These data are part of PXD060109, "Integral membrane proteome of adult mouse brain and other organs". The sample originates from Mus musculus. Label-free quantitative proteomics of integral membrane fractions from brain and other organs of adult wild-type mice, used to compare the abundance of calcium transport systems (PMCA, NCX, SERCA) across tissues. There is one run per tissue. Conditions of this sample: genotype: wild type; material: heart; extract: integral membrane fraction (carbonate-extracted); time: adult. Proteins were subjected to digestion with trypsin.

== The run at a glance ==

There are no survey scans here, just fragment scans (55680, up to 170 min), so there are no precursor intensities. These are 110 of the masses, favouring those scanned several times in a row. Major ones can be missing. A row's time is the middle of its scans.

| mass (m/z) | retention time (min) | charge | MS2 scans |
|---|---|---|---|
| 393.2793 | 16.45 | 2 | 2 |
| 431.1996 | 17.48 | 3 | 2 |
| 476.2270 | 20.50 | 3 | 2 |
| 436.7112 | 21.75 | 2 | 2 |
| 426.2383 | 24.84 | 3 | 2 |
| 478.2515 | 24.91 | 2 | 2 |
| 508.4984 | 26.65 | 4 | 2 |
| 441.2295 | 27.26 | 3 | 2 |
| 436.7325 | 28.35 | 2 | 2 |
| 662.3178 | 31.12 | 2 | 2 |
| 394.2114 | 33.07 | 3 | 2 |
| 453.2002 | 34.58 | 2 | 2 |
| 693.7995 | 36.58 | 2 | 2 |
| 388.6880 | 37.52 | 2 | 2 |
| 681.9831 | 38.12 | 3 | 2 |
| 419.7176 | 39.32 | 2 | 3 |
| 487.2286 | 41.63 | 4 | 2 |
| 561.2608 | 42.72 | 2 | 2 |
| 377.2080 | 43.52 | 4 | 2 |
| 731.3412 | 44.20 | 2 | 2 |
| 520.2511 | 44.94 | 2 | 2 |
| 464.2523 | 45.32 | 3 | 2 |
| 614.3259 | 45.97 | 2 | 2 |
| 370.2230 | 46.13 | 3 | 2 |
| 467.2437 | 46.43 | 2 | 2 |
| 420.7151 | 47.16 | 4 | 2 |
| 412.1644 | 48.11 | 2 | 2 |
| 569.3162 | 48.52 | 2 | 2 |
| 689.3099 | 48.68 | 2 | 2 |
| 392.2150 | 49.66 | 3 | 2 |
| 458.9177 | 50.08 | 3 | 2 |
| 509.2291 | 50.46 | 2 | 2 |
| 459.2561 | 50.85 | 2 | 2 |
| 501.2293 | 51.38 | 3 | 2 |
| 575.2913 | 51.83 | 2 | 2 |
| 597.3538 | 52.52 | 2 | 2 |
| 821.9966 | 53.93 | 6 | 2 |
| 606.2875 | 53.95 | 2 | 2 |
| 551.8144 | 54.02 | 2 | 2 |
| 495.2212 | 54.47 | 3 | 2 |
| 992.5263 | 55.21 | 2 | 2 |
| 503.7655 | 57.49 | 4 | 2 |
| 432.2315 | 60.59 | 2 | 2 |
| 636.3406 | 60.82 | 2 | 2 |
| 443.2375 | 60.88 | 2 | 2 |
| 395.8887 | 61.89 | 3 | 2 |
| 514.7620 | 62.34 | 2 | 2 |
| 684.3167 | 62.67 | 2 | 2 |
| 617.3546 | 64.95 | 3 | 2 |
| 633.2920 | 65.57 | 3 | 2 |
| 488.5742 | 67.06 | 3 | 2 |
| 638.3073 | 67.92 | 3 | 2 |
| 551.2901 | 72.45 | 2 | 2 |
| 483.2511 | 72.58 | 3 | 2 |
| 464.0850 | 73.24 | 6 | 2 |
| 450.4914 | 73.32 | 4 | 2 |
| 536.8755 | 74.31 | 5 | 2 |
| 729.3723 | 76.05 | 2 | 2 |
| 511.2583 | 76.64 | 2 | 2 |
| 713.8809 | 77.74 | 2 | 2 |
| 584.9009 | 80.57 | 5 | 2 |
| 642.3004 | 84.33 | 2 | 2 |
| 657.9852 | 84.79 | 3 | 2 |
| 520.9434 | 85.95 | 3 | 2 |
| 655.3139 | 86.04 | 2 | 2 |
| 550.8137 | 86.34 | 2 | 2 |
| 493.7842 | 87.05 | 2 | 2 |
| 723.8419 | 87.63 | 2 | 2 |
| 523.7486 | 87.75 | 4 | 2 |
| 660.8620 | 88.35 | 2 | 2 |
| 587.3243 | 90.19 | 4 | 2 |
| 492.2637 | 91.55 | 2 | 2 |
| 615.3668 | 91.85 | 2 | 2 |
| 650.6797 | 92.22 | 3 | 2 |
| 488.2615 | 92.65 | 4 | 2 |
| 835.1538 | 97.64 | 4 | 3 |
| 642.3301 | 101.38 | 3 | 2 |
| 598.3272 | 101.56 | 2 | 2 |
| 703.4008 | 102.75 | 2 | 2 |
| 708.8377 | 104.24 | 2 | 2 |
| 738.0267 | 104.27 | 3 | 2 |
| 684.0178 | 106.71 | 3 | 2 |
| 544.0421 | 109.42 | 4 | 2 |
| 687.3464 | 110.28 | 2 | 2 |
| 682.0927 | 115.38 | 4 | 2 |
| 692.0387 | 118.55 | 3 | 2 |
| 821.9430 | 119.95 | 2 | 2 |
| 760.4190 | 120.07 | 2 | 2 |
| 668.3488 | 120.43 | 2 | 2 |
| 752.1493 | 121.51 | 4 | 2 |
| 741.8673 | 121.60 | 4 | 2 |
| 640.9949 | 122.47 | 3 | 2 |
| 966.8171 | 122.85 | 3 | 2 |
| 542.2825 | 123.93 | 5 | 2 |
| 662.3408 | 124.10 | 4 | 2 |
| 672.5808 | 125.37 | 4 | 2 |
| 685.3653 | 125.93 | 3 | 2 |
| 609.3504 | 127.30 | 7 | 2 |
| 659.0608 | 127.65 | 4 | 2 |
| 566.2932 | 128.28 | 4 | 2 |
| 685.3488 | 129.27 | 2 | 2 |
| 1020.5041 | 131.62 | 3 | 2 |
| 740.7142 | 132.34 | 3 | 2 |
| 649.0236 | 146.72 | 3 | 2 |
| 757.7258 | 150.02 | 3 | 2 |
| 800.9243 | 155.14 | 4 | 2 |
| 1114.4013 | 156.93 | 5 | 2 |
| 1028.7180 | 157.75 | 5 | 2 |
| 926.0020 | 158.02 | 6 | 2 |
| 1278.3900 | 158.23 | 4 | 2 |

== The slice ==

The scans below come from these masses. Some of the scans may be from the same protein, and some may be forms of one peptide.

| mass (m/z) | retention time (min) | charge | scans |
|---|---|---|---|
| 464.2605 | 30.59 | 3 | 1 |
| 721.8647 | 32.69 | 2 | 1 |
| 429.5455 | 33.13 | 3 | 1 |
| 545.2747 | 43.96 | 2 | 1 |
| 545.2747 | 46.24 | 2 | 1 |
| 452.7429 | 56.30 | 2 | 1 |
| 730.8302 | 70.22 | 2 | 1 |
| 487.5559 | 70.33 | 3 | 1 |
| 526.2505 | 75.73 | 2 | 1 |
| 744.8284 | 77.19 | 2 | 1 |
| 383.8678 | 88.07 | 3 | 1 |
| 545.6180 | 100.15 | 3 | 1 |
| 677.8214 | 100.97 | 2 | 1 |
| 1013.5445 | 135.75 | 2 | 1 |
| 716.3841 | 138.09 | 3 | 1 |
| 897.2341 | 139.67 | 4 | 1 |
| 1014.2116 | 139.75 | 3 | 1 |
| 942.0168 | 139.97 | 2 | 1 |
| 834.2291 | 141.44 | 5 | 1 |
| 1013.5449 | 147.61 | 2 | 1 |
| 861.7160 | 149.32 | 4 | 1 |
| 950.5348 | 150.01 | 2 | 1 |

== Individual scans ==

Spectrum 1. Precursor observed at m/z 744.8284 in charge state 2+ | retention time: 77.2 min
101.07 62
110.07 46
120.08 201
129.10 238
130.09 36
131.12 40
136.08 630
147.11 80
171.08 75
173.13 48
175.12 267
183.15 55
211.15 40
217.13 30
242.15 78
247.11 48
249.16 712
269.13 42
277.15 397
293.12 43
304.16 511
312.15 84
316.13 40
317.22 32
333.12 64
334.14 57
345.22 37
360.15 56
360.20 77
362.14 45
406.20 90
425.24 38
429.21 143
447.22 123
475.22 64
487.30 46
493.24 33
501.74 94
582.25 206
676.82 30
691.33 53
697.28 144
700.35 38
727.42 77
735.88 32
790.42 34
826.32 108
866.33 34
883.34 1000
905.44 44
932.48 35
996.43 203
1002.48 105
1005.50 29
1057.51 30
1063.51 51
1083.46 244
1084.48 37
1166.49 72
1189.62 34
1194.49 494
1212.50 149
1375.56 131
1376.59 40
Likeliest peptide: IYT(+27.99)SIGEDYDER
Match confidence: fairly high, 90%
Annotated peaks:
101.07 62 (?)
110.07 46 (?)
120.08 201 (?)
129.10 238 (?)
130.09 36 (?)
131.12 40 (?)
136.08 630 (imm(Y))
147.11 80 (?)
171.08 75 (?)
173.13 48 (?)
175.12 267 (y1)
183.15 55 (?)
211.15 40 (?)
217.13 30 (?)
242.15 78 (?)
247.11 48 (?)
249.16 712 (a2)
269.13 42 (?)
277.15 397 (b2)
293.12 43 (?)
304.16 511 (y2)
312.15 84 (?)
316.13 40 (?)
317.22 32 (?)
333.12 64 (?)
334.14 57 (?)
345.22 37 (?)
360.15 56 (?)
360.20 77 (?)
362.14 45 (?)
406.20 90 (b3)
425.24 38 (?)
429.21 143 (?)
447.22 123 (?)
475.22 64 (b4-H2O)
487.30 46 (?)
493.24 33 (?)
501.74 94 (?)
582.25 206 (y4)
676.82 30 (?)
691.33 53 (?)
697.28 144 (y5)
700.35 38 (?)
727.42 77 (?)
735.88 32 (?)
790.42 34 (?)
826.32 108 (y6)
866.33 34 (?)
883.34 1000 (y7)
905.44 44 (?)
932.48 35 (?)
996.43 203 (y8)
1002.48 105 (?)
1005.50 29 (?)
1057.51 30 (?)
1063.51 51 (?)
1083.46 244 (y9)
1084.48 37 (?)
1166.49 72 (?)
1189.62 34 (?)
1194.49 494 (y10-H2O)
1212.50 149 (y10)
1375.56 131 (y11)
1376.59 40 (?)

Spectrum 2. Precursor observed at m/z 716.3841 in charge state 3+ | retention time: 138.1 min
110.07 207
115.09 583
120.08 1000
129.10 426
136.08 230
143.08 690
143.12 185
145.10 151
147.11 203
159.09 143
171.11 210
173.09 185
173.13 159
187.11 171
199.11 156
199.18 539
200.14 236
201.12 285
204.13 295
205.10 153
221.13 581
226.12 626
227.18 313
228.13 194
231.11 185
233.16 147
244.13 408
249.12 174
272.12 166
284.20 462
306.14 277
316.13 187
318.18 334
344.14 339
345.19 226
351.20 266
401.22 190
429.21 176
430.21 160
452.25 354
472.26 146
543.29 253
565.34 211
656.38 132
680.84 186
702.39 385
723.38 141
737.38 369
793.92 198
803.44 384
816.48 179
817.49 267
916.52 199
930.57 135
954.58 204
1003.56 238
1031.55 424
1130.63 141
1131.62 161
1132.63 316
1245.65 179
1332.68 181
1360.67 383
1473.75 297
Likeliest peptide: AATFGLILDDVS(+27.99)LTHLTFGK
Match confidence: fairly high, 90%
Annotated peaks:
110.07 207 (imm(H))
115.09 583 (a2)
120.08 1000 (imm(F))
129.10 426 (y1-H2O)
136.08 230 (?)
143.08 690 (b2)
143.12 185 (int GL-CO)
145.10 151 (int AT-CO)
147.11 203 (y1)
159.09 143 (?)
171.11 210 (int GL)
173.09 185 (int AT)
173.13 159 (?)
187.11 171 (y2-NH3)
199.11 156 (?)
199.18 539 (int LI-CO)
200.14 236 (?)
201.12 285 (?)
204.13 295 (y2)
205.10 153 (int FG)
221.13 581 (int TF-CO)
226.12 626 (b3-H2O)
227.18 313 (int LI)
228.13 194 (?)
231.11 185 (int TF-H2O)
233.16 147 (?)
244.13 408 (b3)
249.12 174 (int TF)
272.12 166 (?)
284.20 462 (int GLI)
306.14 277 (int TFG)
316.13 187 (?)
318.18 334 (int FGL)
344.14 339 (int LDD)
345.19 226 (?)
351.20 266 (y3)
401.22 190 (?)
429.21 176 (?)
430.21 160 (b5-H2O)
452.25 354 (y4)
472.26 146 (?)
543.29 253 (b6-H2O)
565.34 211 (y5)
656.38 132 (b7-H2O)
680.84 186 (y12++)
702.39 385 (y6)
723.38 141 (?)
737.38 369 (y13++)
793.92 198 (y14++)
803.44 384 (y7)
816.48 179 (?)
817.49 267 (?)
916.52 199 (y8)
930.57 135 (?)
954.58 204 (?)
1003.56 238 (?)
1031.55 424 (y9)
1130.63 141 (y10)
1131.62 161 (y10 13C)
1132.63 316 (?)
1245.65 179 (y11)
1332.68 181 (?)
1360.67 383 (y12)
1473.75 297 (y13)

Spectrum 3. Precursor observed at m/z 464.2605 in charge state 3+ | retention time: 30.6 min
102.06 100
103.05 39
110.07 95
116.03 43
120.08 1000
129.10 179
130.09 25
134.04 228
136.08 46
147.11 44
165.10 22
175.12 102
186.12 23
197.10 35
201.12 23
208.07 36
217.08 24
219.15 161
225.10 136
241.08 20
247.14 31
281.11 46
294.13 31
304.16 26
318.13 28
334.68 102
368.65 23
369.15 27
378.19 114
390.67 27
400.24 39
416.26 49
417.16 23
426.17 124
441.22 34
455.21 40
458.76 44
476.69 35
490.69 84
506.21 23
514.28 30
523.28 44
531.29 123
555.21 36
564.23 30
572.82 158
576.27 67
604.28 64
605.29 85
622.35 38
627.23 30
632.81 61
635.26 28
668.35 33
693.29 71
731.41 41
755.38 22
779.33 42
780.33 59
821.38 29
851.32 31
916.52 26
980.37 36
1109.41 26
Likeliest peptide: FVVEK(+57.02)AEQQKK
Match confidence: medium, 75%
Annotated peaks:
102.06 100 (imm(E))
103.05 39 (?)
110.07 95 (?)
116.03 43 (?)
120.08 1000 (imm(F))
129.10 179 (y1-H2O)
130.09 25 (y1-NH3)
134.04 228 (?)
136.08 46 (?)
147.11 44 (y1)
165.10 22 (?)
175.12 102 (?)
186.12 23 (?)
197.10 35 (?)
201.12 23 (?)
208.07 36 (?)
217.08 24 (?)
219.15 161 (a2)
225.10 136 (?)
241.08 20 (?)
247.14 31 (b2)
281.11 46 (?)
294.13 31 (?)
304.16 26 (?)
318.13 28 (?)
334.68 102 (?)
368.65 23 (?)
369.15 27 (?)
378.19 114 (?)
390.67 27 (?)
400.24 39 (?)
416.26 49 (?)
417.16 23 (?)
426.17 124 (?)
441.22 34 (?)
455.21 40 (?)
458.76 44 (y7++)
476.69 35 (?)
490.69 84 (?)
506.21 23 (?)
514.28 30 (y8-H2O++)
523.28 44 (y8++)
531.29 123 (?)
555.21 36 (?)
564.23 30 (?)
572.82 158 (y9++)
576.27 67 (?)
604.28 64 (?)
605.29 85 (?)
622.35 38 (y10++)
627.23 30 (?)
632.81 61 (?)
635.26 28 (?)
668.35 33 (?)
693.29 71 (?)
731.41 41 (b6)
755.38 22 (?)
779.33 42 (?)
780.33 59 (?)
821.38 29 (?)
851.32 31 (?)
916.52 26 (y7)
980.37 36 (?)
1109.41 26 (?)

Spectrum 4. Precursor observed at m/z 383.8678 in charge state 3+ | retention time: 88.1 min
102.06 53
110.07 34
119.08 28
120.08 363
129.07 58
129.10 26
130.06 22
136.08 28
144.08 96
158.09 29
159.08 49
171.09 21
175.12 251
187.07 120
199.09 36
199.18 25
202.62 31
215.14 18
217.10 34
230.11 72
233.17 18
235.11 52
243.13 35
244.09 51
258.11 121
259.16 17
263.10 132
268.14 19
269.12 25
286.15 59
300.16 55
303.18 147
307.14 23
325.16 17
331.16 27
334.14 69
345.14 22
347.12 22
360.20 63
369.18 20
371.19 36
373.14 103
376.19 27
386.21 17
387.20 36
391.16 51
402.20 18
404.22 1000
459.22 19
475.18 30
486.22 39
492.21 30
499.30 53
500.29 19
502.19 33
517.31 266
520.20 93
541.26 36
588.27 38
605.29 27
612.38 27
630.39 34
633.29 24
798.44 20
Likeliest peptide: FDAGELITQR
Match confidence: high, 99%
Annotated peaks:
102.06 53 (imm(E))
110.07 34 (?)
119.08 28 (?)
120.08 363 (imm(F))
129.07 58 (int AG)
129.10 26 (?)
130.06 22 (?)
136.08 28 (?)
144.08 96 (?)
158.09 29 (y1-NH3)
159.08 49 (int DA-CO)
171.09 21 (?)
175.12 251 (y1)
187.07 120 (int DA)
199.09 36 (?)
199.18 25 (?)
202.62 31 (y3++)
215.14 18 (int IT)
217.10 34 (?)
230.11 72 (int TQ)
233.17 18 (?)
235.11 52 (a2)
243.13 35 (int EL)
244.09 51 (int DAG)
258.11 121 (int AGE)
259.16 17 (y4++)
263.10 132 (b2)
268.14 19 (?)
269.12 25 (?)
286.15 59 (y2-NH3)
300.16 55 (int GEL)
303.18 147 (y2)
307.14 23 (?)
325.16 17 (?)
331.16 27 (?)
334.14 69 (b3)
345.14 22 (?)
347.12 22 (?)
360.20 63 (?)
369.18 20 (?)
371.19 36 (int AGEL)
373.14 103 (int DAGE)
376.19 27 (?)
386.21 17 (y3-H2O)
387.20 36 (y3-NH3)
391.16 51 (b4)
402.20 18 (?)
404.22 1000 (y3)
459.22 19 (?)
475.18 30 (?)
486.22 39 (?)
492.21 30 (a5)
499.30 53 (y4-H2O)
500.29 19 (?)
502.19 33 (b5-H2O)
517.31 266 (y4)
520.20 93 (b5)
541.26 36 (?)
588.27 38 (?)
605.29 27 (a6)
612.38 27 (y5-H2O)
630.39 34 (y5)
633.29 24 (b6)
798.44 20 (y7-H2O)

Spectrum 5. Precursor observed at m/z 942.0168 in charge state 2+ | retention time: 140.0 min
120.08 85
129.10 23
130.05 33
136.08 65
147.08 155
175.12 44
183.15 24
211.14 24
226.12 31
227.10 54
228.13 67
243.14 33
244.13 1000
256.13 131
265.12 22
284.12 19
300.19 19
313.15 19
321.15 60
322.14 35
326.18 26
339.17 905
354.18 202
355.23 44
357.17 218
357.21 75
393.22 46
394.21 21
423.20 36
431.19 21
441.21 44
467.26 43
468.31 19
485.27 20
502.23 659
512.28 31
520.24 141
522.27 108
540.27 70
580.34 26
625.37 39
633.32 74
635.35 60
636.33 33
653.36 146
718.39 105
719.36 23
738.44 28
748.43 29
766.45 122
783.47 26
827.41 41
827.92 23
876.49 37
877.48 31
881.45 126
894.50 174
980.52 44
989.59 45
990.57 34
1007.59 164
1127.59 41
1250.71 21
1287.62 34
Likeliest peptide: (+27.99)-NITYLPAGQSVLLQLPQ
Match confidence: fairly high, 90%
Annotated peaks:
120.08 85 (?)
129.10 23 (?)
130.05 33 (y1-NH3)
136.08 65 (imm(Y))
147.08 155 (y1)
175.12 44 (?)
183.15 24 (int LP-CO)
211.14 24 (int LP)
226.12 31 (y2-H2O)
227.10 54 (y2-NH3)
228.13 67 (a2)
243.14 33 (?)
244.13 1000 (y2)
256.13 131 (b2)
265.12 22 (int TY)
284.12 19 (?)
300.19 19 (int SVL)
313.15 19 (?)
321.15 60 (?)
322.14 35 (?)
326.18 26 (?)
339.17 905 (b3-H2O)
354.18 202 (int PAGQ)
355.23 44 (int LLQ)
357.17 218 (b3)
357.21 75 (y3)
393.22 46 (?)
394.21 21 (?)
423.20 36 (?)
431.19 21 (?)
441.21 44 (int PAGQS)
467.26 43 (y4-H2O)
468.31 19 (int LLQL)
485.27 20 (y4)
502.23 659 (b4-H2O)
512.28 31 (?)
520.24 141 (b4)
522.27 108 (?)
540.27 70 (int PAGQSV)
580.34 26 (?)
625.37 39 (?)
633.32 74 (b5)
635.35 60 (?)
636.33 33 (?)
653.36 146 (?)
718.39 105 (?)
719.36 23 (?)
738.44 28 (?)
748.43 29 (?)
766.45 122 (?)
783.47 26 (?)
827.41 41 (?)
827.92 23 (?)
876.49 37 (?)
877.48 31 (?)
881.45 126 (?)
894.50 174 (?)
980.52 44 (?)
989.59 45 (?)
990.57 34 (?)
1007.59 164 (y9-H2O)
1127.59 41 (?)
1250.71 21 (y12)
1287.62 34 (?)

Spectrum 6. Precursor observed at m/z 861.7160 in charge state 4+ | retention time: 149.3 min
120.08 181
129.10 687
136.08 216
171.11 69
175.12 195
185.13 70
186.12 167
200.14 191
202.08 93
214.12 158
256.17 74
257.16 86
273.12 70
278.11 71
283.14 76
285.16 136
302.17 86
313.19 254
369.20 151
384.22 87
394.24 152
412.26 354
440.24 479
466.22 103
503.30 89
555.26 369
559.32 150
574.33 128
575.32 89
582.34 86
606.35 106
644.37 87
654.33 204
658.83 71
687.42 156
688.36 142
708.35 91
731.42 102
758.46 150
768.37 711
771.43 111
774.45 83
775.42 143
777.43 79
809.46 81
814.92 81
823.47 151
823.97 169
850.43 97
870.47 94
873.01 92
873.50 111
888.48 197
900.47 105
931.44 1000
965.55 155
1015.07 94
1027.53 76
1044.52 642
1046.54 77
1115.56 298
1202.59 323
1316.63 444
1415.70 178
Likeliest peptide: (+42.01)-AAKVFESIGKFGLALAVAGGVVNSALYNVDAGHR
Match confidence: high, 99%
Annotated peaks:
120.08 181 (imm(F))
129.10 687 (?)
136.08 216 (imm(Y))
171.11 69 (int IG)
175.12 195 (y1)
185.13 70 (int LA)
186.12 167 (int GK)
200.14 191 (int AK)
202.08 93 (int NS)
214.12 158 (int VN)
256.17 74 (int ALA)
257.16 86 (?)
273.12 70 (int NSA)
278.11 71 (int YN)
283.14 76 (?)
285.16 136 (int VAGG)
302.17 86 (?)
313.19 254 (b3)
369.20 151 (y3)
384.22 87 (?)
394.24 152 (b4-H2O)
412.26 354 (b4)
440.24 479 (y4)
466.22 103 (y8++)
503.30 89 (?)
555.26 369 (y5)
559.32 150 (b5)
574.33 128 (?)
575.32 89 (?)
582.34 86 (b17+++)
606.35 106 (?)
644.37 87 (?)
654.33 204 (y6)
658.83 71 (y12++)
687.42 156 (?)
688.36 142 (b6)
708.35 91 (y13++)
731.42 102 (b14++)
758.46 150 (?)
768.37 711 (y7)
771.43 111 (?)
774.45 83 (?)
775.42 143 (?)
777.43 79 (?)
809.46 81 (?)
814.92 81 (y16++)
823.47 151 (b16++)
823.97 169 (b16++ 13C)
850.43 97 (y17++)
870.47 94 (b8-H2O)
873.01 92 (b17++)
873.50 111 (b17++ 13C)
888.48 197 (b8)
900.47 105 (?)
931.44 1000 (y8)
965.55 155 (b20++)
1015.07 94 (b21++)
1027.53 76 (?)
1044.52 642 (y9)
1046.54 77 (?)
1115.56 298 (y10)
1202.59 323 (y11)
1316.63 444 (y12)
1415.70 178 (y13)

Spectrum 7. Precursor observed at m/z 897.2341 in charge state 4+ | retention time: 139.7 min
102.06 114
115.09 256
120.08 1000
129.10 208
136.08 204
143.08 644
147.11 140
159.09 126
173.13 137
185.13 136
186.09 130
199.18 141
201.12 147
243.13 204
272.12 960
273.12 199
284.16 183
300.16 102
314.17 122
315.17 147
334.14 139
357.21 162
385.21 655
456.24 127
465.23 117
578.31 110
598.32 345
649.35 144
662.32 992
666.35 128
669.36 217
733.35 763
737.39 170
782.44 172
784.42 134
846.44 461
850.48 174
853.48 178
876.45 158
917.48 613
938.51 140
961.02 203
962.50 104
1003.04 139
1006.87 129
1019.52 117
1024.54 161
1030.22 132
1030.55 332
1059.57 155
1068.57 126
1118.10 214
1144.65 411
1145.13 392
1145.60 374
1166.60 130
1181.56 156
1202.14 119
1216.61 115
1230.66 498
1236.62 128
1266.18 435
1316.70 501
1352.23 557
Likeliest peptide: AAELIANSLATAGDGLIELRKLEAAEDIAYQLSR
Match confidence: high, 99%
Annotated peaks:
102.06 114 (imm(E))
115.09 256 (a2)
120.08 1000 (?)
129.10 208 (?)
136.08 204 (imm(Y))
143.08 644 (b2)
147.11 140 (?)
159.09 126 (?)
173.13 137 (?)
185.13 136 (?)
186.09 130 (?)
199.18 141 (?)
201.12 147 (?)
243.13 204 (?)
272.12 960 (b3)
273.12 199 (?)
284.16 183 (?)
300.16 102 (int DIA)
314.17 122 (int AEL)
315.17 147 (int NSL)
334.14 139 (?)
357.21 162 (a4)
385.21 655 (b4)
456.24 127 (?)
465.23 117 (?)
578.31 110 (?)
598.32 345 (?)
649.35 144 (?)
662.32 992 (?)
666.35 128 (y5)
669.36 217 (?)
733.35 763 (?)
737.39 170 (y6)
782.44 172 (?)
784.42 134 (?)
846.44 461 (?)
850.48 174 (y7)
853.48 178 (?)
876.45 158 (?)
917.48 613 (?)
938.51 140 (y16++)
961.02 203 (?)
962.50 104 (?)
1003.04 139 (y17++)
1006.87 129 (?)
1019.52 117 (?)
1024.54 161 (?)
1030.22 132 (y29+++)
1030.55 332 (y29+++ 13C)
1059.57 155 (y18++)
1068.57 126 (?)
1118.10 214 (?)
1144.65 411 (y20++)
1145.13 392 (?)
1145.60 374 (?)
1166.60 130 (b13-NH3)
1181.56 156 (?)
1202.14 119 (y21++)
1216.61 115 (?)
1230.66 498 (y22++)
1236.62 128 (y11)
1266.18 435 (y23++)
1316.70 501 (y24++)
1352.23 557 (y25++)
Likely also present: TSLYLASSASAEFFADIALAPM(+15.99)EAAK [z=3] - y1 147.11, b4 465.23, b5 578.31, b6 649.35, y6 662.32, y7 733.35, y8 846.44, y9 917.48, b12 1181.56

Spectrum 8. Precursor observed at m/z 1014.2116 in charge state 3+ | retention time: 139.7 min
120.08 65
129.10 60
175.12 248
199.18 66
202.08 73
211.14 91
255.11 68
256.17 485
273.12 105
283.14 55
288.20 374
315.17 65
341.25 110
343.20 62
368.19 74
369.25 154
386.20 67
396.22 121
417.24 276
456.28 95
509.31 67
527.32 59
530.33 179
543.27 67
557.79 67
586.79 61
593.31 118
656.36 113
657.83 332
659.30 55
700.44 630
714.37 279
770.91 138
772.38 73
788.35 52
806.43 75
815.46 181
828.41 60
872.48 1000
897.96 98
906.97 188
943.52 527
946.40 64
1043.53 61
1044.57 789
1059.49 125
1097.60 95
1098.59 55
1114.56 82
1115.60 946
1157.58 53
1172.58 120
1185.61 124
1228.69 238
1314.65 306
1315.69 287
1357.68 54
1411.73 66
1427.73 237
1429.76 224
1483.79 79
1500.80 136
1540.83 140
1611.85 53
Likeliest peptide: AAIISAEGDSKAAELIANSLATAGDGLIELR
Match confidence: high, 99%
Annotated peaks:
120.08 65 (?)
129.10 60 (?)
175.12 248 (y1)
199.18 66 (?)
202.08 73 (int NS)
211.14 91 (?)
255.11 68 (int ANS-H2O)
256.17 485 (b3)
273.12 105 (int ANS)
283.14 55 (?)
288.20 374 (y2)
315.17 65 (int NSL)
341.25 110 (a4)
343.20 62 (?)
368.19 74 (?)
369.25 154 (b4)
386.20 67 (int IANS)
396.22 121 (?)
417.24 276 (y3)
456.28 95 (b5)
509.31 67 (b6-H2O)
527.32 59 (b6)
530.33 179 (y4)
543.27 67 (?)
557.79 67 (b12++)
586.79 61 (?)
593.31 118 (b13++)
656.36 113 (b7)
657.83 332 (b14++)
659.30 55 (?)
700.44 630 (y6)
714.37 279 (b15++)
770.91 138 (b16++)
772.38 73 (?)
788.35 52 (?)
806.43 75 (b17++)
815.46 181 (y7)
828.41 60 (b9)
872.48 1000 (y8)
897.96 98 (b19-H2O++)
906.97 188 (b19++)
943.52 527 (y9)
946.40 64 (?)
1043.53 61 (b11)
1044.57 789 (y10)
1059.49 125 (?)
1097.60 95 (y11-H2O)
1098.59 55 (?)
1114.56 82 (?)
1115.60 946 (y11)
1157.58 53 (?)
1172.58 120 (?)
1185.61 124 (b13)
1228.69 238 (y12)
1314.65 306 (b14)
1315.69 287 (?)
1357.68 54 (?)
1411.73 66 (?)
1427.73 237 (b15)
1429.76 224 (y14)
1483.79 79 (y15-NH3)
1500.80 136 (y15)
1540.83 140 (b16)
1611.85 53 (b17)

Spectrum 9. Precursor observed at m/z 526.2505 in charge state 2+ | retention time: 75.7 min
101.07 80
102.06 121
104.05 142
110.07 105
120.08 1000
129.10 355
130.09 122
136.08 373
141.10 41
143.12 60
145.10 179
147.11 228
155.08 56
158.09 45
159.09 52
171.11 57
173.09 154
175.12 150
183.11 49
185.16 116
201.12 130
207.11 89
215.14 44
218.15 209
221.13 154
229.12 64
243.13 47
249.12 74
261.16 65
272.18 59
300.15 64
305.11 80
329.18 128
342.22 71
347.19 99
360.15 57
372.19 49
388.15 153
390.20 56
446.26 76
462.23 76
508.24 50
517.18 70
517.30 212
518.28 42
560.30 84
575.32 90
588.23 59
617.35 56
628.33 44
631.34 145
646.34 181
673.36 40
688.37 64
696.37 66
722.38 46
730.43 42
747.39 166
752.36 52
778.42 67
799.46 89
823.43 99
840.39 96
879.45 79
Likeliest peptide: (+27.99)-EFTEAVEAK
Match confidence: fairly high, 90%
Annotated peaks:
101.07 80 (?)
102.06 121 (imm(E))
104.05 142 (?)
110.07 105 (?)
120.08 1000 (imm(F))
129.10 355 (y1-H2O)
130.09 122 (y1-NH3)
136.08 373 (?)
141.10 41 (?)
143.12 60 (?)
145.10 179 (?)
147.11 228 (y1)
155.08 56 (?)
158.09 45 (?)
159.09 52 (?)
171.11 57 (?)
173.09 154 (?)
175.12 150 (?)
183.11 49 (?)
185.16 116 (?)
201.12 130 (y2-NH3)
207.11 89 (?)
215.14 44 (?)
218.15 209 (y2)
221.13 154 (?)
229.12 64 (?)
243.13 47 (?)
249.12 74 (?)
261.16 65 (?)
272.18 59 (?)
300.15 64 (int EAV)
305.11 80 (b2)
329.18 128 (y3-H2O)
342.22 71 (?)
347.19 99 (y3)
360.15 57 (?)
372.19 49 (?)
388.15 153 (b3-H2O)
390.20 56 (?)
446.26 76 (y4)
462.23 76 (?)
508.24 50 (?)
517.18 70 (?)
517.30 212 (y5)
518.28 42 (?)
560.30 84 (?)
575.32 90 (?)
588.23 59 (b5-H2O)
617.35 56 (?)
628.33 44 (y6-H2O)
631.34 145 (?)
646.34 181 (y6)
673.36 40 (?)
688.37 64 (?)
696.37 66 (?)
722.38 46 (?)
730.43 42 (?)
747.39 166 (y7)
752.36 52 (?)
778.42 67 (?)
799.46 89 (?)
823.43 99 (?)
840.39 96 (?)
879.45 79 (?)

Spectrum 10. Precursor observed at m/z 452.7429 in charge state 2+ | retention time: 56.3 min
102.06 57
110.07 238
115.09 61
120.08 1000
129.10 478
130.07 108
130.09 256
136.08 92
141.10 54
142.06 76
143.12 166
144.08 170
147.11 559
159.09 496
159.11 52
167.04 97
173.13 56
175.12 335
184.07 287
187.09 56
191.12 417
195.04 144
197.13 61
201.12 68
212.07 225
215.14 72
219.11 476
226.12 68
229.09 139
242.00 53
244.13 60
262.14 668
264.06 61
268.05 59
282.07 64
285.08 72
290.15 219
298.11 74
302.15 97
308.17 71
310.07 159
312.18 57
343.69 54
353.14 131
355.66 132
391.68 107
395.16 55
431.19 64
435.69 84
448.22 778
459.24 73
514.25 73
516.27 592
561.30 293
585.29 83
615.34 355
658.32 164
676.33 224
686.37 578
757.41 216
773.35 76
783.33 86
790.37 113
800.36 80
Likeliest peptide: FAAVGFHR
Match confidence: high, 99%
Annotated peaks:
102.06 57 (?)
110.07 238 (imm(H))
115.09 61 (?)
120.08 1000 (imm(F))
129.10 478 (?)
130.07 108 (?)
130.09 256 (?)
136.08 92 (?)
141.10 54 (?)
142.06 76 (?)
143.12 166 (?)
144.08 170 (?)
147.11 559 (?)
159.09 496 (?)
159.11 52 (?)
167.04 97 (?)
173.13 56 (?)
175.12 335 (y1)
184.07 287 (?)
187.09 56 (?)
191.12 417 (a2)
195.04 144 (?)
197.13 61 (?)
201.12 68 (?)
212.07 225 (?)
215.14 72 (?)
219.11 476 (b2)
226.12 68 (?)
229.09 139 (?)
242.00 53 (?)
244.13 60 (?)
262.14 668 (?)
264.06 61 (?)
268.05 59 (?)
282.07 64 (?)
285.08 72 (?)
290.15 219 (b3)
298.11 74 (?)
302.15 97 (?)
308.17 71 (y5++)
310.07 159 (?)
312.18 57 (y2)
343.69 54 (y6++)
353.14 131 (?)
355.66 132 (?)
391.68 107 (?)
395.16 55 (?)
431.19 64 (?)
435.69 84 (?)
448.22 778 (?)
459.24 73 (y3)
514.25 73 (?)
516.27 592 (y4)
561.30 293 (?)
585.29 83 (?)
615.34 355 (y5)
658.32 164 (?)
676.33 224 (?)
686.37 578 (y6)
757.41 216 (y7)
773.35 76 (?)
783.33 86 (?)
790.37 113 (?)
800.36 80 (?)

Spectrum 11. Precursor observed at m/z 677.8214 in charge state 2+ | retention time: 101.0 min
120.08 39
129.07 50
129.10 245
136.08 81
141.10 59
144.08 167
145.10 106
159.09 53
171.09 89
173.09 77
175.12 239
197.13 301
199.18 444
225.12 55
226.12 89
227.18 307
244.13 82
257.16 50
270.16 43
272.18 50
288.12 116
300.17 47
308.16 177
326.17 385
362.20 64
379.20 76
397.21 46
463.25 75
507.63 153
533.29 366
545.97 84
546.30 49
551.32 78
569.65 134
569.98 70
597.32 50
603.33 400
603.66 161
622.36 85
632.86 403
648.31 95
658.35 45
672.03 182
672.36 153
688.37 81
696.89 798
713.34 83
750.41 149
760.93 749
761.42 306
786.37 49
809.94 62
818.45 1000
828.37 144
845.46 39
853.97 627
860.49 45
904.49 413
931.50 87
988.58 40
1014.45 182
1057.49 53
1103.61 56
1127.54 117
Likeliest peptide: no confident match

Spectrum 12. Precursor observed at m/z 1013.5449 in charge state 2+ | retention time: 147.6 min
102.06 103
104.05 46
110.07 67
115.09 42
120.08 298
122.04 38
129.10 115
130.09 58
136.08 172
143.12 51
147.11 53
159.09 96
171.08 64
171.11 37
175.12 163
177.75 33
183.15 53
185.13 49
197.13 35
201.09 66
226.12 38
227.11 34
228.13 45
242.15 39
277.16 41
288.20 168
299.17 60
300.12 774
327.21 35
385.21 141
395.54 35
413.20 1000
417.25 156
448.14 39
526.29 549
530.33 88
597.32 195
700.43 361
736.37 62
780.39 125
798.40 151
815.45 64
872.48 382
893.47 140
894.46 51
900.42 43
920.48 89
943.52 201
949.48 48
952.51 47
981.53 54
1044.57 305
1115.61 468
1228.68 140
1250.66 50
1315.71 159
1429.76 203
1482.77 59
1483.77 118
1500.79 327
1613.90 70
Relative to scan 8, the neutral mass is about 1014.54 Da lighter. Recurring here: scan 8's y4, y6, y8, y9, y10, y11, y12 and y14. Shifted by that mass: that scan's b13 to 171.08 (b2 here), b14 to 300.12 (b3 here), b16 to 526.29 (b5 here).
Likeliest peptide: (+27.99)-AAELIANSLATAGDGLIELR
Match confidence: fairly high, 90%
Annotated peaks:
102.06 103 (imm(E))
104.05 46 (?)
110.07 67 (?)
115.09 42 (?)
120.08 298 (?)
122.04 38 (?)
129.10 115 (?)
130.09 58 (?)
136.08 172 (?)
143.12 51 (int GL-CO)
147.11 53 (?)
159.09 96 (?)
171.08 64 (b2)
171.11 37 (int GL)
175.12 163 (y1)
177.75 33 (?)
183.15 53 (?)
185.13 49 (int IA)
197.13 35 (?)
201.09 66 (int AE)
226.12 38 (?)
227.11 34 (?)
228.13 45 (?)
242.15 39 (?)
277.16 41 (?)
288.20 168 (y2)
299.17 60 (int IAN)
300.12 774 (b3)
327.21 35 (?)
385.21 141 (a4)
395.54 35 (?)
413.20 1000 (b4)
417.25 156 (y3)
448.14 39 (?)
526.29 549 (b5)
530.33 88 (y4)
597.32 195 (b6)
700.43 361 (y6)
736.37 62 (?)
780.39 125 (b8-H2O)
798.40 151 (b8)
815.45 64 (?)
872.48 382 (y8)
893.47 140 (b9-H2O)
894.46 51 (b9-NH3)
900.42 43 (?)
920.48 89 (?)
943.52 201 (y9)
949.48 48 (?)
952.51 47 (?)
981.53 54 (?)
1044.57 305 (y10)
1115.61 468 (y11)
1228.68 140 (y12)
1250.66 50 (?)
1315.71 159 (y13)
1429.76 203 (y14)
1482.77 59 (?)
1483.77 118 (y15-NH3)
1500.79 327 (?)
1613.90 70 (?)

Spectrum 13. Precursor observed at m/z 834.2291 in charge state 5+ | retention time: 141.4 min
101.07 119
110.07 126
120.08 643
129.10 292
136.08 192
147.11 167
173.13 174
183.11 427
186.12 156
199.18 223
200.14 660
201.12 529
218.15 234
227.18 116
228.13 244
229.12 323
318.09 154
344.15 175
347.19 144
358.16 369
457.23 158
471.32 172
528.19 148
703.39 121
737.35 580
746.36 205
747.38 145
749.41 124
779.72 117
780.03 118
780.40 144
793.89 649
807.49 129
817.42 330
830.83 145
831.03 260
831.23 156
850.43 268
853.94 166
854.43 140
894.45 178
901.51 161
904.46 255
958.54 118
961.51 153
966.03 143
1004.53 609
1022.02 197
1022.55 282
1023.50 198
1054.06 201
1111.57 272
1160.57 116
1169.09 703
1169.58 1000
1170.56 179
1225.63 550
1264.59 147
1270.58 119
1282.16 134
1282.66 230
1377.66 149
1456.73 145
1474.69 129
Relative to scan 9, the neutral mass is about 3115.62 Da heavier. Shared peaks include scan 9's y1, y2, y3 and y7.
Likeliest peptide: QVSDDLTERAATFGLILDDVSLTHLTFGKEFTEAVEAK
Match confidence: fairly high, 90%
Annotated peaks:
101.07 119 (a1)
110.07 126 (imm(H))
120.08 643 (imm(F))
129.10 292 (y1-H2O)
136.08 192 (?)
147.11 167 (y1)
173.13 174 (?)
183.11 427 (?)
186.12 156 (int GK)
199.18 223 (int LI-CO)
200.14 660 (a2)
201.12 529 (y2-NH3)
218.15 234 (y2)
227.18 116 (int LI)
228.13 244 (b2)
229.12 323 (int DL)
318.09 154 (int SDD)
344.15 175 (int DDL)
347.19 144 (y3)
358.16 369 (?)
457.23 158 (int ILDD)
471.32 172 (?)
528.19 148 (b5-NH3)
703.39 121 (?)
737.35 580 (b14-H2O++)
746.36 205 (b14++)
747.38 145 (y7)
749.41 124 (?)
779.72 117 (y21+++)
780.03 118 (?)
780.40 144 (?)
793.89 649 (b15-H2O++)
807.49 129 (?)
817.42 330 (y22+++)
830.83 145 (p-NH3^5)
831.03 260 (p-NH3^5 13C)
831.23 156 (p-NH3^5 13C2)
850.43 268 (b16-H2O++)
853.94 166 (y15++)
854.43 140 (?)
894.45 178 (y8)
901.51 161 (?)
904.46 255 (y16++)
958.54 118 (?)
961.51 153 (?)
966.03 143 (?)
1004.53 609 (y18++)
1022.02 197 (b19-H2O++)
1022.55 282 (?)
1023.50 198 (y9)
1054.06 201 (y19++)
1111.57 272 (y20++)
1160.57 116 (y21-NH3++)
1169.09 703 (y21++)
1169.58 1000 (?)
1170.56 179 (?)
1225.63 550 (y22++)
1264.59 147 (?)
1270.58 119 (b12-NH3)
1282.16 134 (y23++)
1282.66 230 (y23++ 13C)
1377.66 149 (?)
1456.73 145 (y13)
1474.69 129 (b14-NH3)

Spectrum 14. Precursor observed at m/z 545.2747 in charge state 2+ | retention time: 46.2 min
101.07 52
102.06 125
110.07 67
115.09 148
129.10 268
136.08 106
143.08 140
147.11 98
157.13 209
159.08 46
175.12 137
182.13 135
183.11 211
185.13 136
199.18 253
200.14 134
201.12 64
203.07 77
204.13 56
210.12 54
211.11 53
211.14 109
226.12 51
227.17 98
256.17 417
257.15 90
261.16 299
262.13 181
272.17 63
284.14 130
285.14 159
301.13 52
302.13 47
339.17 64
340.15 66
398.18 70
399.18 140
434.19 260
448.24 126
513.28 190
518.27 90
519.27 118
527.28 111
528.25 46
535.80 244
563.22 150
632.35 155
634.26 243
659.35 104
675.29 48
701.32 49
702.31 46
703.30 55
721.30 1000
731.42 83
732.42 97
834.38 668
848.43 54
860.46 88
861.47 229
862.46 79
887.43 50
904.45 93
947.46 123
Likeliest peptide: AAIISAEGDS(+27.99)K
Match confidence: fairly high, 85%
Annotated peaks:
101.07 52 (?)
102.06 125 (imm(E))
110.07 67 (?)
115.09 148 (a2)
129.10 268 (y1-H2O)
136.08 106 (?)
143.08 140 (b2)
147.11 98 (y1)
157.13 209 (?)
159.08 46 (?)
175.12 137 (?)
182.13 135 (?)
183.11 211 (?)
185.13 136 (?)
199.18 253 (?)
200.14 134 (?)
201.12 64 (?)
203.07 77 (?)
204.13 56 (?)
210.12 54 (?)
211.11 53 (?)
211.14 109 (?)
226.12 51 (?)
227.17 98 (?)
256.17 417 (b3)
257.15 90 (?)
261.16 299 (?)
262.13 181 (?)
272.17 63 (?)
284.14 130 (?)
285.14 159 (?)
301.13 52 (?)
302.13 47 (?)
339.17 64 (?)
340.15 66 (?)
398.18 70 (?)
399.18 140 (?)
434.19 260 (y4)
448.24 126 (?)
513.28 190 (?)
518.27 90 (?)
519.27 118 (?)
527.28 111 (?)
528.25 46 (?)
535.80 244 (?)
563.22 150 (y5)
632.35 155 (?)
634.26 243 (y6)
659.35 104 (?)
675.29 48 (?)
701.32 49 (?)
702.31 46 (?)
703.30 55 (y7-H2O)
721.30 1000 (y7)
731.42 83 (?)
732.42 97 (?)
834.38 668 (y8)
848.43 54 (?)
860.46 88 (?)
861.47 229 (?)
862.46 79 (?)
887.43 50 (?)
904.45 93 (?)
947.46 123 (y9)

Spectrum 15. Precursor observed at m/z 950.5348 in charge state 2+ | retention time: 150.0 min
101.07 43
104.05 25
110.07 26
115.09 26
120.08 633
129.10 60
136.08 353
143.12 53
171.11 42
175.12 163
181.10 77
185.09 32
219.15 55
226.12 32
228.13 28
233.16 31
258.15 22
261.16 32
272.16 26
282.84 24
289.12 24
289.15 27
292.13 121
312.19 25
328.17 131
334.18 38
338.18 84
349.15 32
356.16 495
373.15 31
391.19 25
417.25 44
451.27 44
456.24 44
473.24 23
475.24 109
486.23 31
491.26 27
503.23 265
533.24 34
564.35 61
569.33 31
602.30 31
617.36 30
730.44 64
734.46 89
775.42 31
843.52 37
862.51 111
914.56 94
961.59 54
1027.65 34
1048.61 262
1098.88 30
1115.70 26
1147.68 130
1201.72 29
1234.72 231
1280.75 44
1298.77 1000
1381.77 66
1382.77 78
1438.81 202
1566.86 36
Likeliest peptide: (-17.03)-QMIFVPSSIALLTVLER
Match confidence: high, 99%
Annotated peaks:
101.07 43 (imm(Q))
104.05 25 (imm(M))
110.07 26 (?)
115.09 26 (?)
120.08 633 (imm(F))
129.10 60 (?)
136.08 353 (?)
143.12 53 (?)
171.11 42 (?)
175.12 163 (y1)
181.10 77 (?)
185.09 32 (int PS)
219.15 55 (?)
226.12 32 (?)
228.13 28 (?)
233.16 31 (int IF-CO)
258.15 22 (?)
261.16 32 (int IF)
272.16 26 (?)
282.84 24 (?)
289.12 24 (?)
289.15 27 (?)
292.13 121 (?)
312.19 25 (?)
328.17 131 (a3)
334.18 38 (?)
338.18 84 (?)
349.15 32 (?)
356.16 495 (b3)
373.15 31 (?)
391.19 25 (?)
417.25 44 (y3)
451.27 44 (?)
456.24 44 (?)
473.24 23 (?)
475.24 109 (a4)
486.23 31 (?)
491.26 27 (?)
503.23 265 (b4)
533.24 34 (?)
564.35 61 (?)
569.33 31 (int PSSIAL)
602.30 31 (b5)
617.36 30 (y5)
730.44 64 (y6)
734.46 89 (?)
775.42 31 (?)
843.52 37 (y7)
862.51 111 (?)
914.56 94 (y8)
961.59 54 (?)
1027.65 34 (y9)
1048.61 262 (?)
1098.88 30 (?)
1115.70 26 (?)
1147.68 130 (?)
1201.72 29 (y11)
1234.72 231 (?)
1280.75 44 (y12-H2O)
1298.77 1000 (y12)
1381.77 66 (?)
1382.77 78 (?)
1438.81 202 (?)
1566.86 36 (?)

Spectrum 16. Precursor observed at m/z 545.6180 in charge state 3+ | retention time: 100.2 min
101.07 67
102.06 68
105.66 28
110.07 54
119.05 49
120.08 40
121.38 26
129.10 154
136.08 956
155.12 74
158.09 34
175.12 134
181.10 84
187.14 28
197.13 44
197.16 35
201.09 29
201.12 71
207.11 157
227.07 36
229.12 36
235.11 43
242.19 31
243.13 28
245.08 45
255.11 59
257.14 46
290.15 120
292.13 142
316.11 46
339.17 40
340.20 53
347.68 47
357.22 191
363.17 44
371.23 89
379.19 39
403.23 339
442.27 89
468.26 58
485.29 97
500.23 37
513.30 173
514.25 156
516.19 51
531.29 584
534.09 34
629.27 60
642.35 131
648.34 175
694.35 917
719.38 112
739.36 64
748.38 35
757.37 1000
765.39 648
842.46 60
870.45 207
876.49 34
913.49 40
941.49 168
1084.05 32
Likeliest peptide: KLEAAEDIAYQLS(+27.99)R
Match confidence: fairly high, 90%
Annotated peaks:
101.07 67 (imm(Q))
102.06 68 (imm(E))
105.66 28 (?)
110.07 54 (?)
119.05 49 (?)
120.08 40 (?)
121.38 26 (?)
129.10 154 (?)
136.08 956 (imm(Y))
155.12 74 (?)
158.09 34 (y1-NH3)
175.12 134 (y1)
181.10 84 (?)
187.14 28 (?)
197.13 44 (?)
197.16 35 (?)
201.09 29 (int EA)
201.12 71 (int DI-CO)
207.11 157 (int AY-CO)
227.07 36 (int ED-H2O)
229.12 36 (int DI)
235.11 43 (int AY)
242.19 31 (b2)
243.13 28 (int LE)
245.08 45 (int ED)
255.11 59 (?)
257.14 46 (y4-H2O++)
290.15 120 (y2)
292.13 142 (int YQ)
316.11 46 (int AED)
339.17 40 (y5-NH3++)
340.20 53 (?)
347.68 47 (y5++)
357.22 191 (?)
363.17 44 (int AYQ)
371.23 89 (b3)
379.19 39 (b7++)
403.23 339 (y3)
442.27 89 (b4)
468.26 58 (?)
485.29 97 (?)
500.23 37 (?)
513.30 173 (b5)
514.25 156 (?)
516.19 51 (?)
531.29 584 (y4)
534.09 34 (?)
629.27 60 (?)
642.35 131 (b6)
648.34 175 (?)
694.35 917 (y5)
719.38 112 (?)
739.36 64 (b7-H2O)
748.38 35 (?)
757.37 1000 (b7)
765.39 648 (y6)
842.46 60 (a8)
870.45 207 (b8)
876.49 34 (?)
913.49 40 (a9)
941.49 168 (b9)
1084.05 32 (?)

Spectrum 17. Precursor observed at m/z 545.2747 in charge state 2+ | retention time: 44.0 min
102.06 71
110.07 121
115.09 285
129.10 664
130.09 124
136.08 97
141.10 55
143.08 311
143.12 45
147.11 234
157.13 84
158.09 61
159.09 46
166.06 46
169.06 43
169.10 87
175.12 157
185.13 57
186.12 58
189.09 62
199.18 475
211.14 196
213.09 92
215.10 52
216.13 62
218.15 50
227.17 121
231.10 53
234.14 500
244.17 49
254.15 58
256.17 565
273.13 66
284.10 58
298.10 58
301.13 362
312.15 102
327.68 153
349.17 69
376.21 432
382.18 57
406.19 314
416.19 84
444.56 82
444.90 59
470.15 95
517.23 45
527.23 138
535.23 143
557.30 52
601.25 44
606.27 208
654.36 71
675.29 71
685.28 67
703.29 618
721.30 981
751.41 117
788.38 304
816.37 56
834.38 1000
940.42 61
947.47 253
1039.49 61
Same precursor as scan 14, but 2 min earlier. A modification may sit on another residue here, which would move the fragments between the two sites. Recurring here: scan 14's b2, b3, y1, y7, y8 and y9.
Likeliest peptide: AAIIS(+27.99)AEGDSK
Match confidence: fairly high, 90%
Annotated peaks:
102.06 71 (imm(E))
110.07 121 (?)
115.09 285 (a2)
129.10 664 (y1-H2O)
130.09 124 (y1-NH3)
136.08 97 (?)
141.10 55 (?)
143.08 311 (b2)
143.12 45 (?)
147.11 234 (y1)
157.13 84 (int AI-CO)
158.09 61 (?)
159.09 46 (?)
166.06 46 (?)
169.06 43 (?)
169.10 87 (?)
175.12 157 (?)
185.13 57 (int AI)
186.12 58 (?)
189.09 62 (?)
199.18 475 (int II-CO)
211.14 196 (?)
213.09 92 (?)
215.10 52 (?)
216.13 62 (y2-H2O)
218.15 50 (?)
227.17 121 (int II)
231.10 53 (?)
234.14 500 (y2)
244.17 49 (?)
254.15 58 (?)
256.17 565 (b3)
273.13 66 (?)
284.10 58 (?)
298.10 58 (?)
301.13 362 (?)
312.15 102 (?)
327.68 153 (?)
349.17 69 (y3)
376.21 432 (?)
382.18 57 (?)
406.19 314 (y4)
416.19 84 (?)
444.56 82 (?)
444.90 59 (?)
470.15 95 (?)
517.23 45 (y5-H2O)
527.23 138 (?)
535.23 143 (y5)
557.30 52 (?)
601.25 44 (?)
606.27 208 (y6)
654.36 71 (?)
675.29 71 (?)
685.28 67 (?)
703.29 618 (y7-H2O)
721.30 981 (y7)
751.41 117 (?)
788.38 304 (?)
816.37 56 (y8-H2O)
834.38 1000 (y8)
940.42 61 (?)
947.47 253 (y9)
1039.49 61 (?)

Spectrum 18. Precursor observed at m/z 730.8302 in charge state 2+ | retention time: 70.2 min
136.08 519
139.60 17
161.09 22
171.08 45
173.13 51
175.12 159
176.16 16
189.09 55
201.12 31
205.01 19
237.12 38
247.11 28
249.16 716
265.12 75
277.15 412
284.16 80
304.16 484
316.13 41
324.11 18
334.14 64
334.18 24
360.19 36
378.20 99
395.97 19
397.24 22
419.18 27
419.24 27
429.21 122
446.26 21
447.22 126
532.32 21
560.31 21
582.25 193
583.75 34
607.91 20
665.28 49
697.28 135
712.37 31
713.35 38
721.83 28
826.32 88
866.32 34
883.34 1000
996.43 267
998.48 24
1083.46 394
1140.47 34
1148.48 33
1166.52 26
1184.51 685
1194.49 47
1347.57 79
Compared with scan 1, this peptide measures about 28.00 Da lighter. Recurring here: that scan's y1, y2, y4, y5, y6, y7, y8 and y9. Moved by the same mass: scan 1's b3 to 378.20, y10 to 1184.51, y11 to 1347.57.
Likeliest peptide: IYTSIGEDYDER
Match confidence: high, 99%
Annotated peaks:
136.08 519 (imm(Y))
139.60 17 (?)
161.09 22 (int TS-CO)
171.08 45 (int TS-H2O)
173.13 51 (int SI-CO)
175.12 159 (y1)
176.16 16 (?)
189.09 55 (int TS)
201.12 31 (int SI)
205.01 19 (?)
237.12 38 (int YT-CO)
247.11 28 (int YT-H2O)
249.16 716 (a2)
265.12 75 (int YT)
277.15 412 (b2)
284.16 80 (?)
304.16 484 (y2)
316.13 41 (?)
324.11 18 (?)
334.14 64 (?)
334.18 24 (?)
360.19 36 (b3-H2O)
378.20 99 (b3)
395.97 19 (?)
397.24 22 (?)
419.18 27 (?)
419.24 27 (?)
429.21 122 (?)
446.26 21 (?)
447.22 126 (b4-H2O)
532.32 21 (?)
560.31 21 (b5-H2O)
582.25 193 (y4)
583.75 34 (y10-H2O++)
607.91 20 (?)
665.28 49 (y11-H2O++)
697.28 135 (y5)
712.37 31 (?)
713.35 38 (?)
721.83 28 (p-H2O++)
826.32 88 (y6)
866.32 34 (y7-NH3)
883.34 1000 (y7)
996.43 267 (y8)
998.48 24 (?)
1083.46 394 (y9)
1140.47 34 (?)
1148.48 33 (?)
1166.52 26 (?)
1184.51 685 (y10)
1194.49 47 (?)
1347.57 79 (y11)

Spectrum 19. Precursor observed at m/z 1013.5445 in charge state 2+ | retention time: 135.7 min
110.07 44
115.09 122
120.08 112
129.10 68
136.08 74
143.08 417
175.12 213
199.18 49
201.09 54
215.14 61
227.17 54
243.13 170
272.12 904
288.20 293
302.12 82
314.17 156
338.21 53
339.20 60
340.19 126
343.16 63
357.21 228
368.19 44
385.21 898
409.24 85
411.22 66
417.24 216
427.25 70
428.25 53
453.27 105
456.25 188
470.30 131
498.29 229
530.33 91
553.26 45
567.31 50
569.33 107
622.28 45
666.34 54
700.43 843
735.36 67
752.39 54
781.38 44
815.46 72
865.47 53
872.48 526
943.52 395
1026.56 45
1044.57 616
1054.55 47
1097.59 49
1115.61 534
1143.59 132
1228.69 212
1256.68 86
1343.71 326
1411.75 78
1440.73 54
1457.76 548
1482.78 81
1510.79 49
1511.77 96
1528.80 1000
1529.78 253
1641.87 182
The same precursor as scan 12, but 12 min earlier. A modification may sit on another residue here, which would move the fragments between the two sites. The peaks in common include scan 12's y3, y4, y6, y8, y9, y10, y11 and y12.
Likeliest peptide: AAELIANS(+27.99)LATAGDGLIELR
Match confidence: fairly high, 90%
Annotated peaks:
110.07 44 (?)
115.09 122 (a2)
120.08 112 (?)
129.10 68 (?)
136.08 74 (?)
143.08 417 (b2)
175.12 213 (y1)
199.18 49 (int LI-CO)
201.09 54 (int AE)
215.14 61 (int EL-CO)
227.17 54 (int LI)
243.13 170 (int EL)
272.12 904 (b3)
288.20 293 (y2)
302.12 82 (?)
314.17 156 (int AEL)
338.21 53 (?)
339.20 60 (?)
340.19 126 (?)
343.16 63 (int NS(+27.99)L)
357.21 228 (a4)
368.19 44 (?)
385.21 898 (b4)
409.24 85 (?)
411.22 66 (?)
417.24 216 (y3)
427.25 70 (int AELI)
428.25 53 (?)
453.27 105 (?)
456.25 188 (?)
470.30 131 (a5)
498.29 229 (b5)
530.33 91 (y4)
553.26 45 (?)
567.31 50 (?)
569.33 107 (b6)
622.28 45 (?)
666.34 54 (?)
700.43 843 (y6)
735.36 67 (?)
752.39 54 (?)
781.38 44 (b8-NH3)
815.46 72 (y7)
865.47 53 (?)
872.48 526 (y8)
943.52 395 (y9)
1026.56 45 (y10-H2O)
1044.57 616 (y10)
1054.55 47 (?)
1097.59 49 (y11-H2O)
1115.61 534 (y11)
1143.59 132 (?)
1228.69 212 (y12)
1256.68 86 (?)
1343.71 326 (y13)
1411.75 78 (?)
1440.73 54 (y14-NH3)
1457.76 548 (y14)
1482.78 81 (?)
1510.79 49 (y15-H2O)
1511.77 96 (y15-NH3)
1528.80 1000 (y15)
1529.78 253 (?)
1641.87 182 (y16)

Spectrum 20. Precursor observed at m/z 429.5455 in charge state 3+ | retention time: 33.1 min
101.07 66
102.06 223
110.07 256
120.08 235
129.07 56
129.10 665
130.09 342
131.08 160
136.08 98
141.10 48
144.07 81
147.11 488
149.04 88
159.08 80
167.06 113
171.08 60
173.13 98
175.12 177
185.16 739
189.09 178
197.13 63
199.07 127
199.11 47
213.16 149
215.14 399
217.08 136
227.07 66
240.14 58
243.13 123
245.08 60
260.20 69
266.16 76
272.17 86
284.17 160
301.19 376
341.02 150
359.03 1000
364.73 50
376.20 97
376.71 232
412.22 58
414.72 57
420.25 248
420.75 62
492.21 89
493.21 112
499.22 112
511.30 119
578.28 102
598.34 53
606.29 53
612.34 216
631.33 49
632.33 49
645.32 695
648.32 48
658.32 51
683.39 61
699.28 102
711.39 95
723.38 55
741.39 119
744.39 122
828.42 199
Likeliest peptide: LEDTSETNLHK
Match confidence: high, 99%
Annotated peaks:
101.07 66 (?)
102.06 223 (imm(E))
110.07 256 (imm(H))
120.08 235 (?)
129.07 56 (?)
129.10 665 (y1-H2O)
130.09 342 (y1-NH3)
131.08 160 (?)
136.08 98 (?)
141.10 48 (?)
144.07 81 (?)
147.11 488 (y1)
149.04 88 (?)
159.08 80 (?)
167.06 113 (?)
171.08 60 (?)
173.13 98 (?)
175.12 177 (?)
185.16 739 (?)
189.09 178 (?)
197.13 63 (?)
199.07 127 (?)
199.11 47 (?)
213.16 149 (?)
215.14 399 (a2)
217.08 136 (?)
227.07 66 (?)
240.14 58 (?)
243.13 123 (b2)
245.08 60 (?)
260.20 69 (?)
266.16 76 (y2-H2O)
272.17 86 (?)
284.17 160 (y2)
301.19 376 (?)
341.02 150 (?)
359.03 1000 (?)
364.73 50 (?)
376.20 97 (?)
376.71 232 (?)
412.22 58 (?)
414.72 57 (y7++)
420.25 248 (?)
420.75 62 (?)
492.21 89 (?)
493.21 112 (?)
499.22 112 (?)
511.30 119 (y4)
578.28 102 (?)
598.34 53 (?)
606.29 53 (?)
612.34 216 (y5)
631.33 49 (?)
632.33 49 (?)
645.32 695 (?)
648.32 48 (?)
658.32 51 (?)
683.39 61 (?)
699.28 102 (?)
711.39 95 (?)
723.38 55 (y6-H2O)
741.39 119 (y6)
744.39 122 (?)
828.42 199 (y7)

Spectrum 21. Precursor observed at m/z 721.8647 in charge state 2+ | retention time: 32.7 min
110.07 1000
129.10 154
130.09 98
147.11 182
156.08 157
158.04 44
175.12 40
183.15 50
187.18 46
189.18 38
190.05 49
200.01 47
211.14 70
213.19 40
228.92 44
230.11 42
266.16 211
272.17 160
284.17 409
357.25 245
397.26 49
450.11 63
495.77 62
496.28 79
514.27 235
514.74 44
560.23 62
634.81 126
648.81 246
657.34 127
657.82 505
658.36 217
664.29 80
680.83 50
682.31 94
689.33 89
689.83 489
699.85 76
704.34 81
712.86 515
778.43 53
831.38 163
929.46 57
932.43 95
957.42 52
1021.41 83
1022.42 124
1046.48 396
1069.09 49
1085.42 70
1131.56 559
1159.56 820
Likeliest peptide: RLEDTSETNLHK
Match confidence: high, 99%
Annotated peaks:
110.07 1000 (imm(H))
129.10 154 (y1-H2O)
130.09 98 (y1-NH3)
147.11 182 (y1)
156.08 157 (?)
158.04 44 (?)
175.12 40 (?)
183.15 50 (?)
187.18 46 (?)
189.18 38 (?)
190.05 49 (?)
200.01 47 (?)
211.14 70 (?)
213.19 40 (?)
228.92 44 (?)
230.11 42 (?)
266.16 211 (y2-H2O)
272.17 160 (?)
284.17 409 (y2)
357.25 245 (?)
397.26 49 (y3)
450.11 63 (?)
495.77 62 (?)
496.28 79 (?)
514.27 235 (b4)
514.74 44 (b9-H2O++)
560.23 62 (?)
634.81 126 (y11-H2O++)
648.81 246 (b11++)
657.34 127 (?)
657.82 505 (?)
658.36 217 (?)
664.29 80 (?)
680.83 50 (?)
682.31 94 (?)
689.33 89 (?)
689.83 489 (?)
699.85 76 (?)
704.34 81 (?)
712.86 515 (p-H2O++)
778.43 53 (?)
831.38 163 (b7)
929.46 57 (y8)
932.43 95 (b8)
957.42 52 (?)
1021.41 83 (?)
1022.42 124 (?)
1046.48 396 (b9)
1069.09 49 (?)
1085.42 70 (?)
1131.56 559 (a10)
1159.56 820 (b10)

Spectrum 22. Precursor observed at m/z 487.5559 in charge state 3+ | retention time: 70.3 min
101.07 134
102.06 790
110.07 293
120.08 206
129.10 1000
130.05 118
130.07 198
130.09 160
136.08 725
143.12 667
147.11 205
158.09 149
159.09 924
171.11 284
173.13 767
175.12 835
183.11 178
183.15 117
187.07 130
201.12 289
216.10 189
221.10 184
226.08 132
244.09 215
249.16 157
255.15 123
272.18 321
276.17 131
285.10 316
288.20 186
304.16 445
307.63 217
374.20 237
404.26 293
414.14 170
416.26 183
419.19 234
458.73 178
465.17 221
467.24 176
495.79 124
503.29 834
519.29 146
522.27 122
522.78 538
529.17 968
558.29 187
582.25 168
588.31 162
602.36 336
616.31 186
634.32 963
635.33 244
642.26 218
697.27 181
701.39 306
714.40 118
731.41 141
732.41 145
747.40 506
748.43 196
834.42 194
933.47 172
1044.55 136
Same neutral mass as scan 18, in a different charge state and at about the same time. The peaks in common include scan 18's y1, y2, y4 and y5.
Likeliest peptide: IYTSIGEDYDER
Match confidence: high, 99%
Annotated peaks:
101.07 134 (?)
102.06 790 (imm(E))
110.07 293 (?)
120.08 206 (?)
129.10 1000 (?)
130.05 118 (?)
130.07 198 (?)
130.09 160 (?)
136.08 725 (imm(Y))
143.12 667 (?)
147.11 205 (?)
158.09 149 (y1-NH3)
159.09 924 (?)
171.11 284 (?)
173.13 767 (?)
175.12 835 (y1)
183.11 178 (?)
183.15 117 (?)
187.07 130 (?)
201.12 289 (?)
216.10 189 (?)
221.10 184 (?)
226.08 132 (?)
244.09 215 (?)
249.16 157 (a2)
255.15 123 (?)
272.18 321 (?)
276.17 131 (?)
285.10 316 (?)
288.20 186 (?)
304.16 445 (y2)
307.63 217 (?)
374.20 237 (?)
404.26 293 (?)
414.14 170 (?)
416.26 183 (?)
419.19 234 (y3)
458.73 178 (?)
465.17 221 (?)
467.24 176 (?)
495.79 124 (?)
503.29 834 (?)
519.29 146 (?)
522.27 122 (?)
522.78 538 (?)
529.17 968 (?)
558.29 187 (?)
582.25 168 (y4)
588.31 162 (?)
602.36 336 (?)
616.31 186 (?)
634.32 963 (?)
635.33 244 (b6)
642.26 218 (?)
697.27 181 (y5)
701.39 306 (?)
714.40 118 (?)
731.41 141 (?)
732.41 145 (?)
747.40 506 (?)
748.43 196 (?)
834.42 194 (?)
933.47 172 (?)
1044.55 136 (?)

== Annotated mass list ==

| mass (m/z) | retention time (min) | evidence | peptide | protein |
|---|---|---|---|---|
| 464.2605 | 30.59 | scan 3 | FVVEK(+57.02)AEQQKK (uncertain) | Phb1, if the peptide is right |
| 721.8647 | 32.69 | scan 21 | RLEDTSETNLHK | Uqcc5 |
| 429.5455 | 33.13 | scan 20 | LEDTSETNLHK | Uqcc5 |
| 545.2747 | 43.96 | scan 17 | AAIIS(+27.99)AEGDSK | Phb1 |
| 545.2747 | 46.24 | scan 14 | AAIISAEGDS(+27.99)K | Phb1 |
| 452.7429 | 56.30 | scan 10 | FAAVGFHR | Hsd17b11 (or a close relative) |
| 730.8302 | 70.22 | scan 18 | IYTSIGEDYDER | Phb1 |
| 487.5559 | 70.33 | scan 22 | IYTSIGEDYDER | Phb1 |
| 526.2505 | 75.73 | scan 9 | (+27.99)-EFTEAVEAK | Phb1 |
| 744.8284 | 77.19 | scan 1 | IYT(+27.99)SIGEDYDER | Phb1 |
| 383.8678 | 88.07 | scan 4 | FDAGELITQR | Phb1 |
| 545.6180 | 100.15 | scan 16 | KLEAAEDIAYQLS(+27.99)R | Phb1 |
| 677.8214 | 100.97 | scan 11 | unassigned | - |
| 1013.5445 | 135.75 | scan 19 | AAELIANS(+27.99)LATAGDGLIELR | Phb1 |
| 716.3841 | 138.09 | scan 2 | AATFGLILDDVS(+27.99)LTHLTFGK | Phb1 |
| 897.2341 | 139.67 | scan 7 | AAELIANSLATAGDGLIELRKLEAAEDIAYQLSR | Phb1 |
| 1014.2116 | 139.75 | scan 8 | AAIISAEGDSKAAELIANSLATAGDGLIELR | Phb1 |
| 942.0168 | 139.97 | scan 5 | (+27.99)-NITYLPAGQSVLLQLPQ | Phb1 |
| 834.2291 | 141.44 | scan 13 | QVSDDLTERAATFGLILDDVSLTHLTFGKEFTEAVEAK | Phb1 |
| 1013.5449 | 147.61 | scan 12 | (+27.99)-AAELIANSLATAGDGLIELR | Phb1 |
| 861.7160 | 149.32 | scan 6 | (+42.01)-AAKVFESIGKFGLALAVAGGVVNSALYNVDAGHR | Phb1 |
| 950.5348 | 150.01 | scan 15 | (-17.03)-QMIFVPSSIALLTVLER | Hsd17b11 |

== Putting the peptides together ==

- Scans 1, 2, 4, 5, 6, 7, 8, 9, 12, 13, 14, 16, 17, 18, 19 and 22: 12 peptides of Prohibitin 1 (Phb1, P67778). These scans cover residues 2-35, 106-117, 134-143, 149-186, 209-253 and 256-272 of its 272 residues. Scan 3 may belong here too.
- Scans 10 and 15: 2 peptides of Estradiol 17-beta-dehydrogenase 11 (Hsd17b11, Q9EQ06). These scans cover residues 190-197 and 255-271 of its 298 residues. 1 of the peptides could also come from a close relative.
- Scans 20 and 21: 2 peptides of Ubiquinol-cytochrome c reductase complex assembly factor 5 (Uqcc5, Q8C1Q6). These scans cover residues 66-77 of its 80 residues.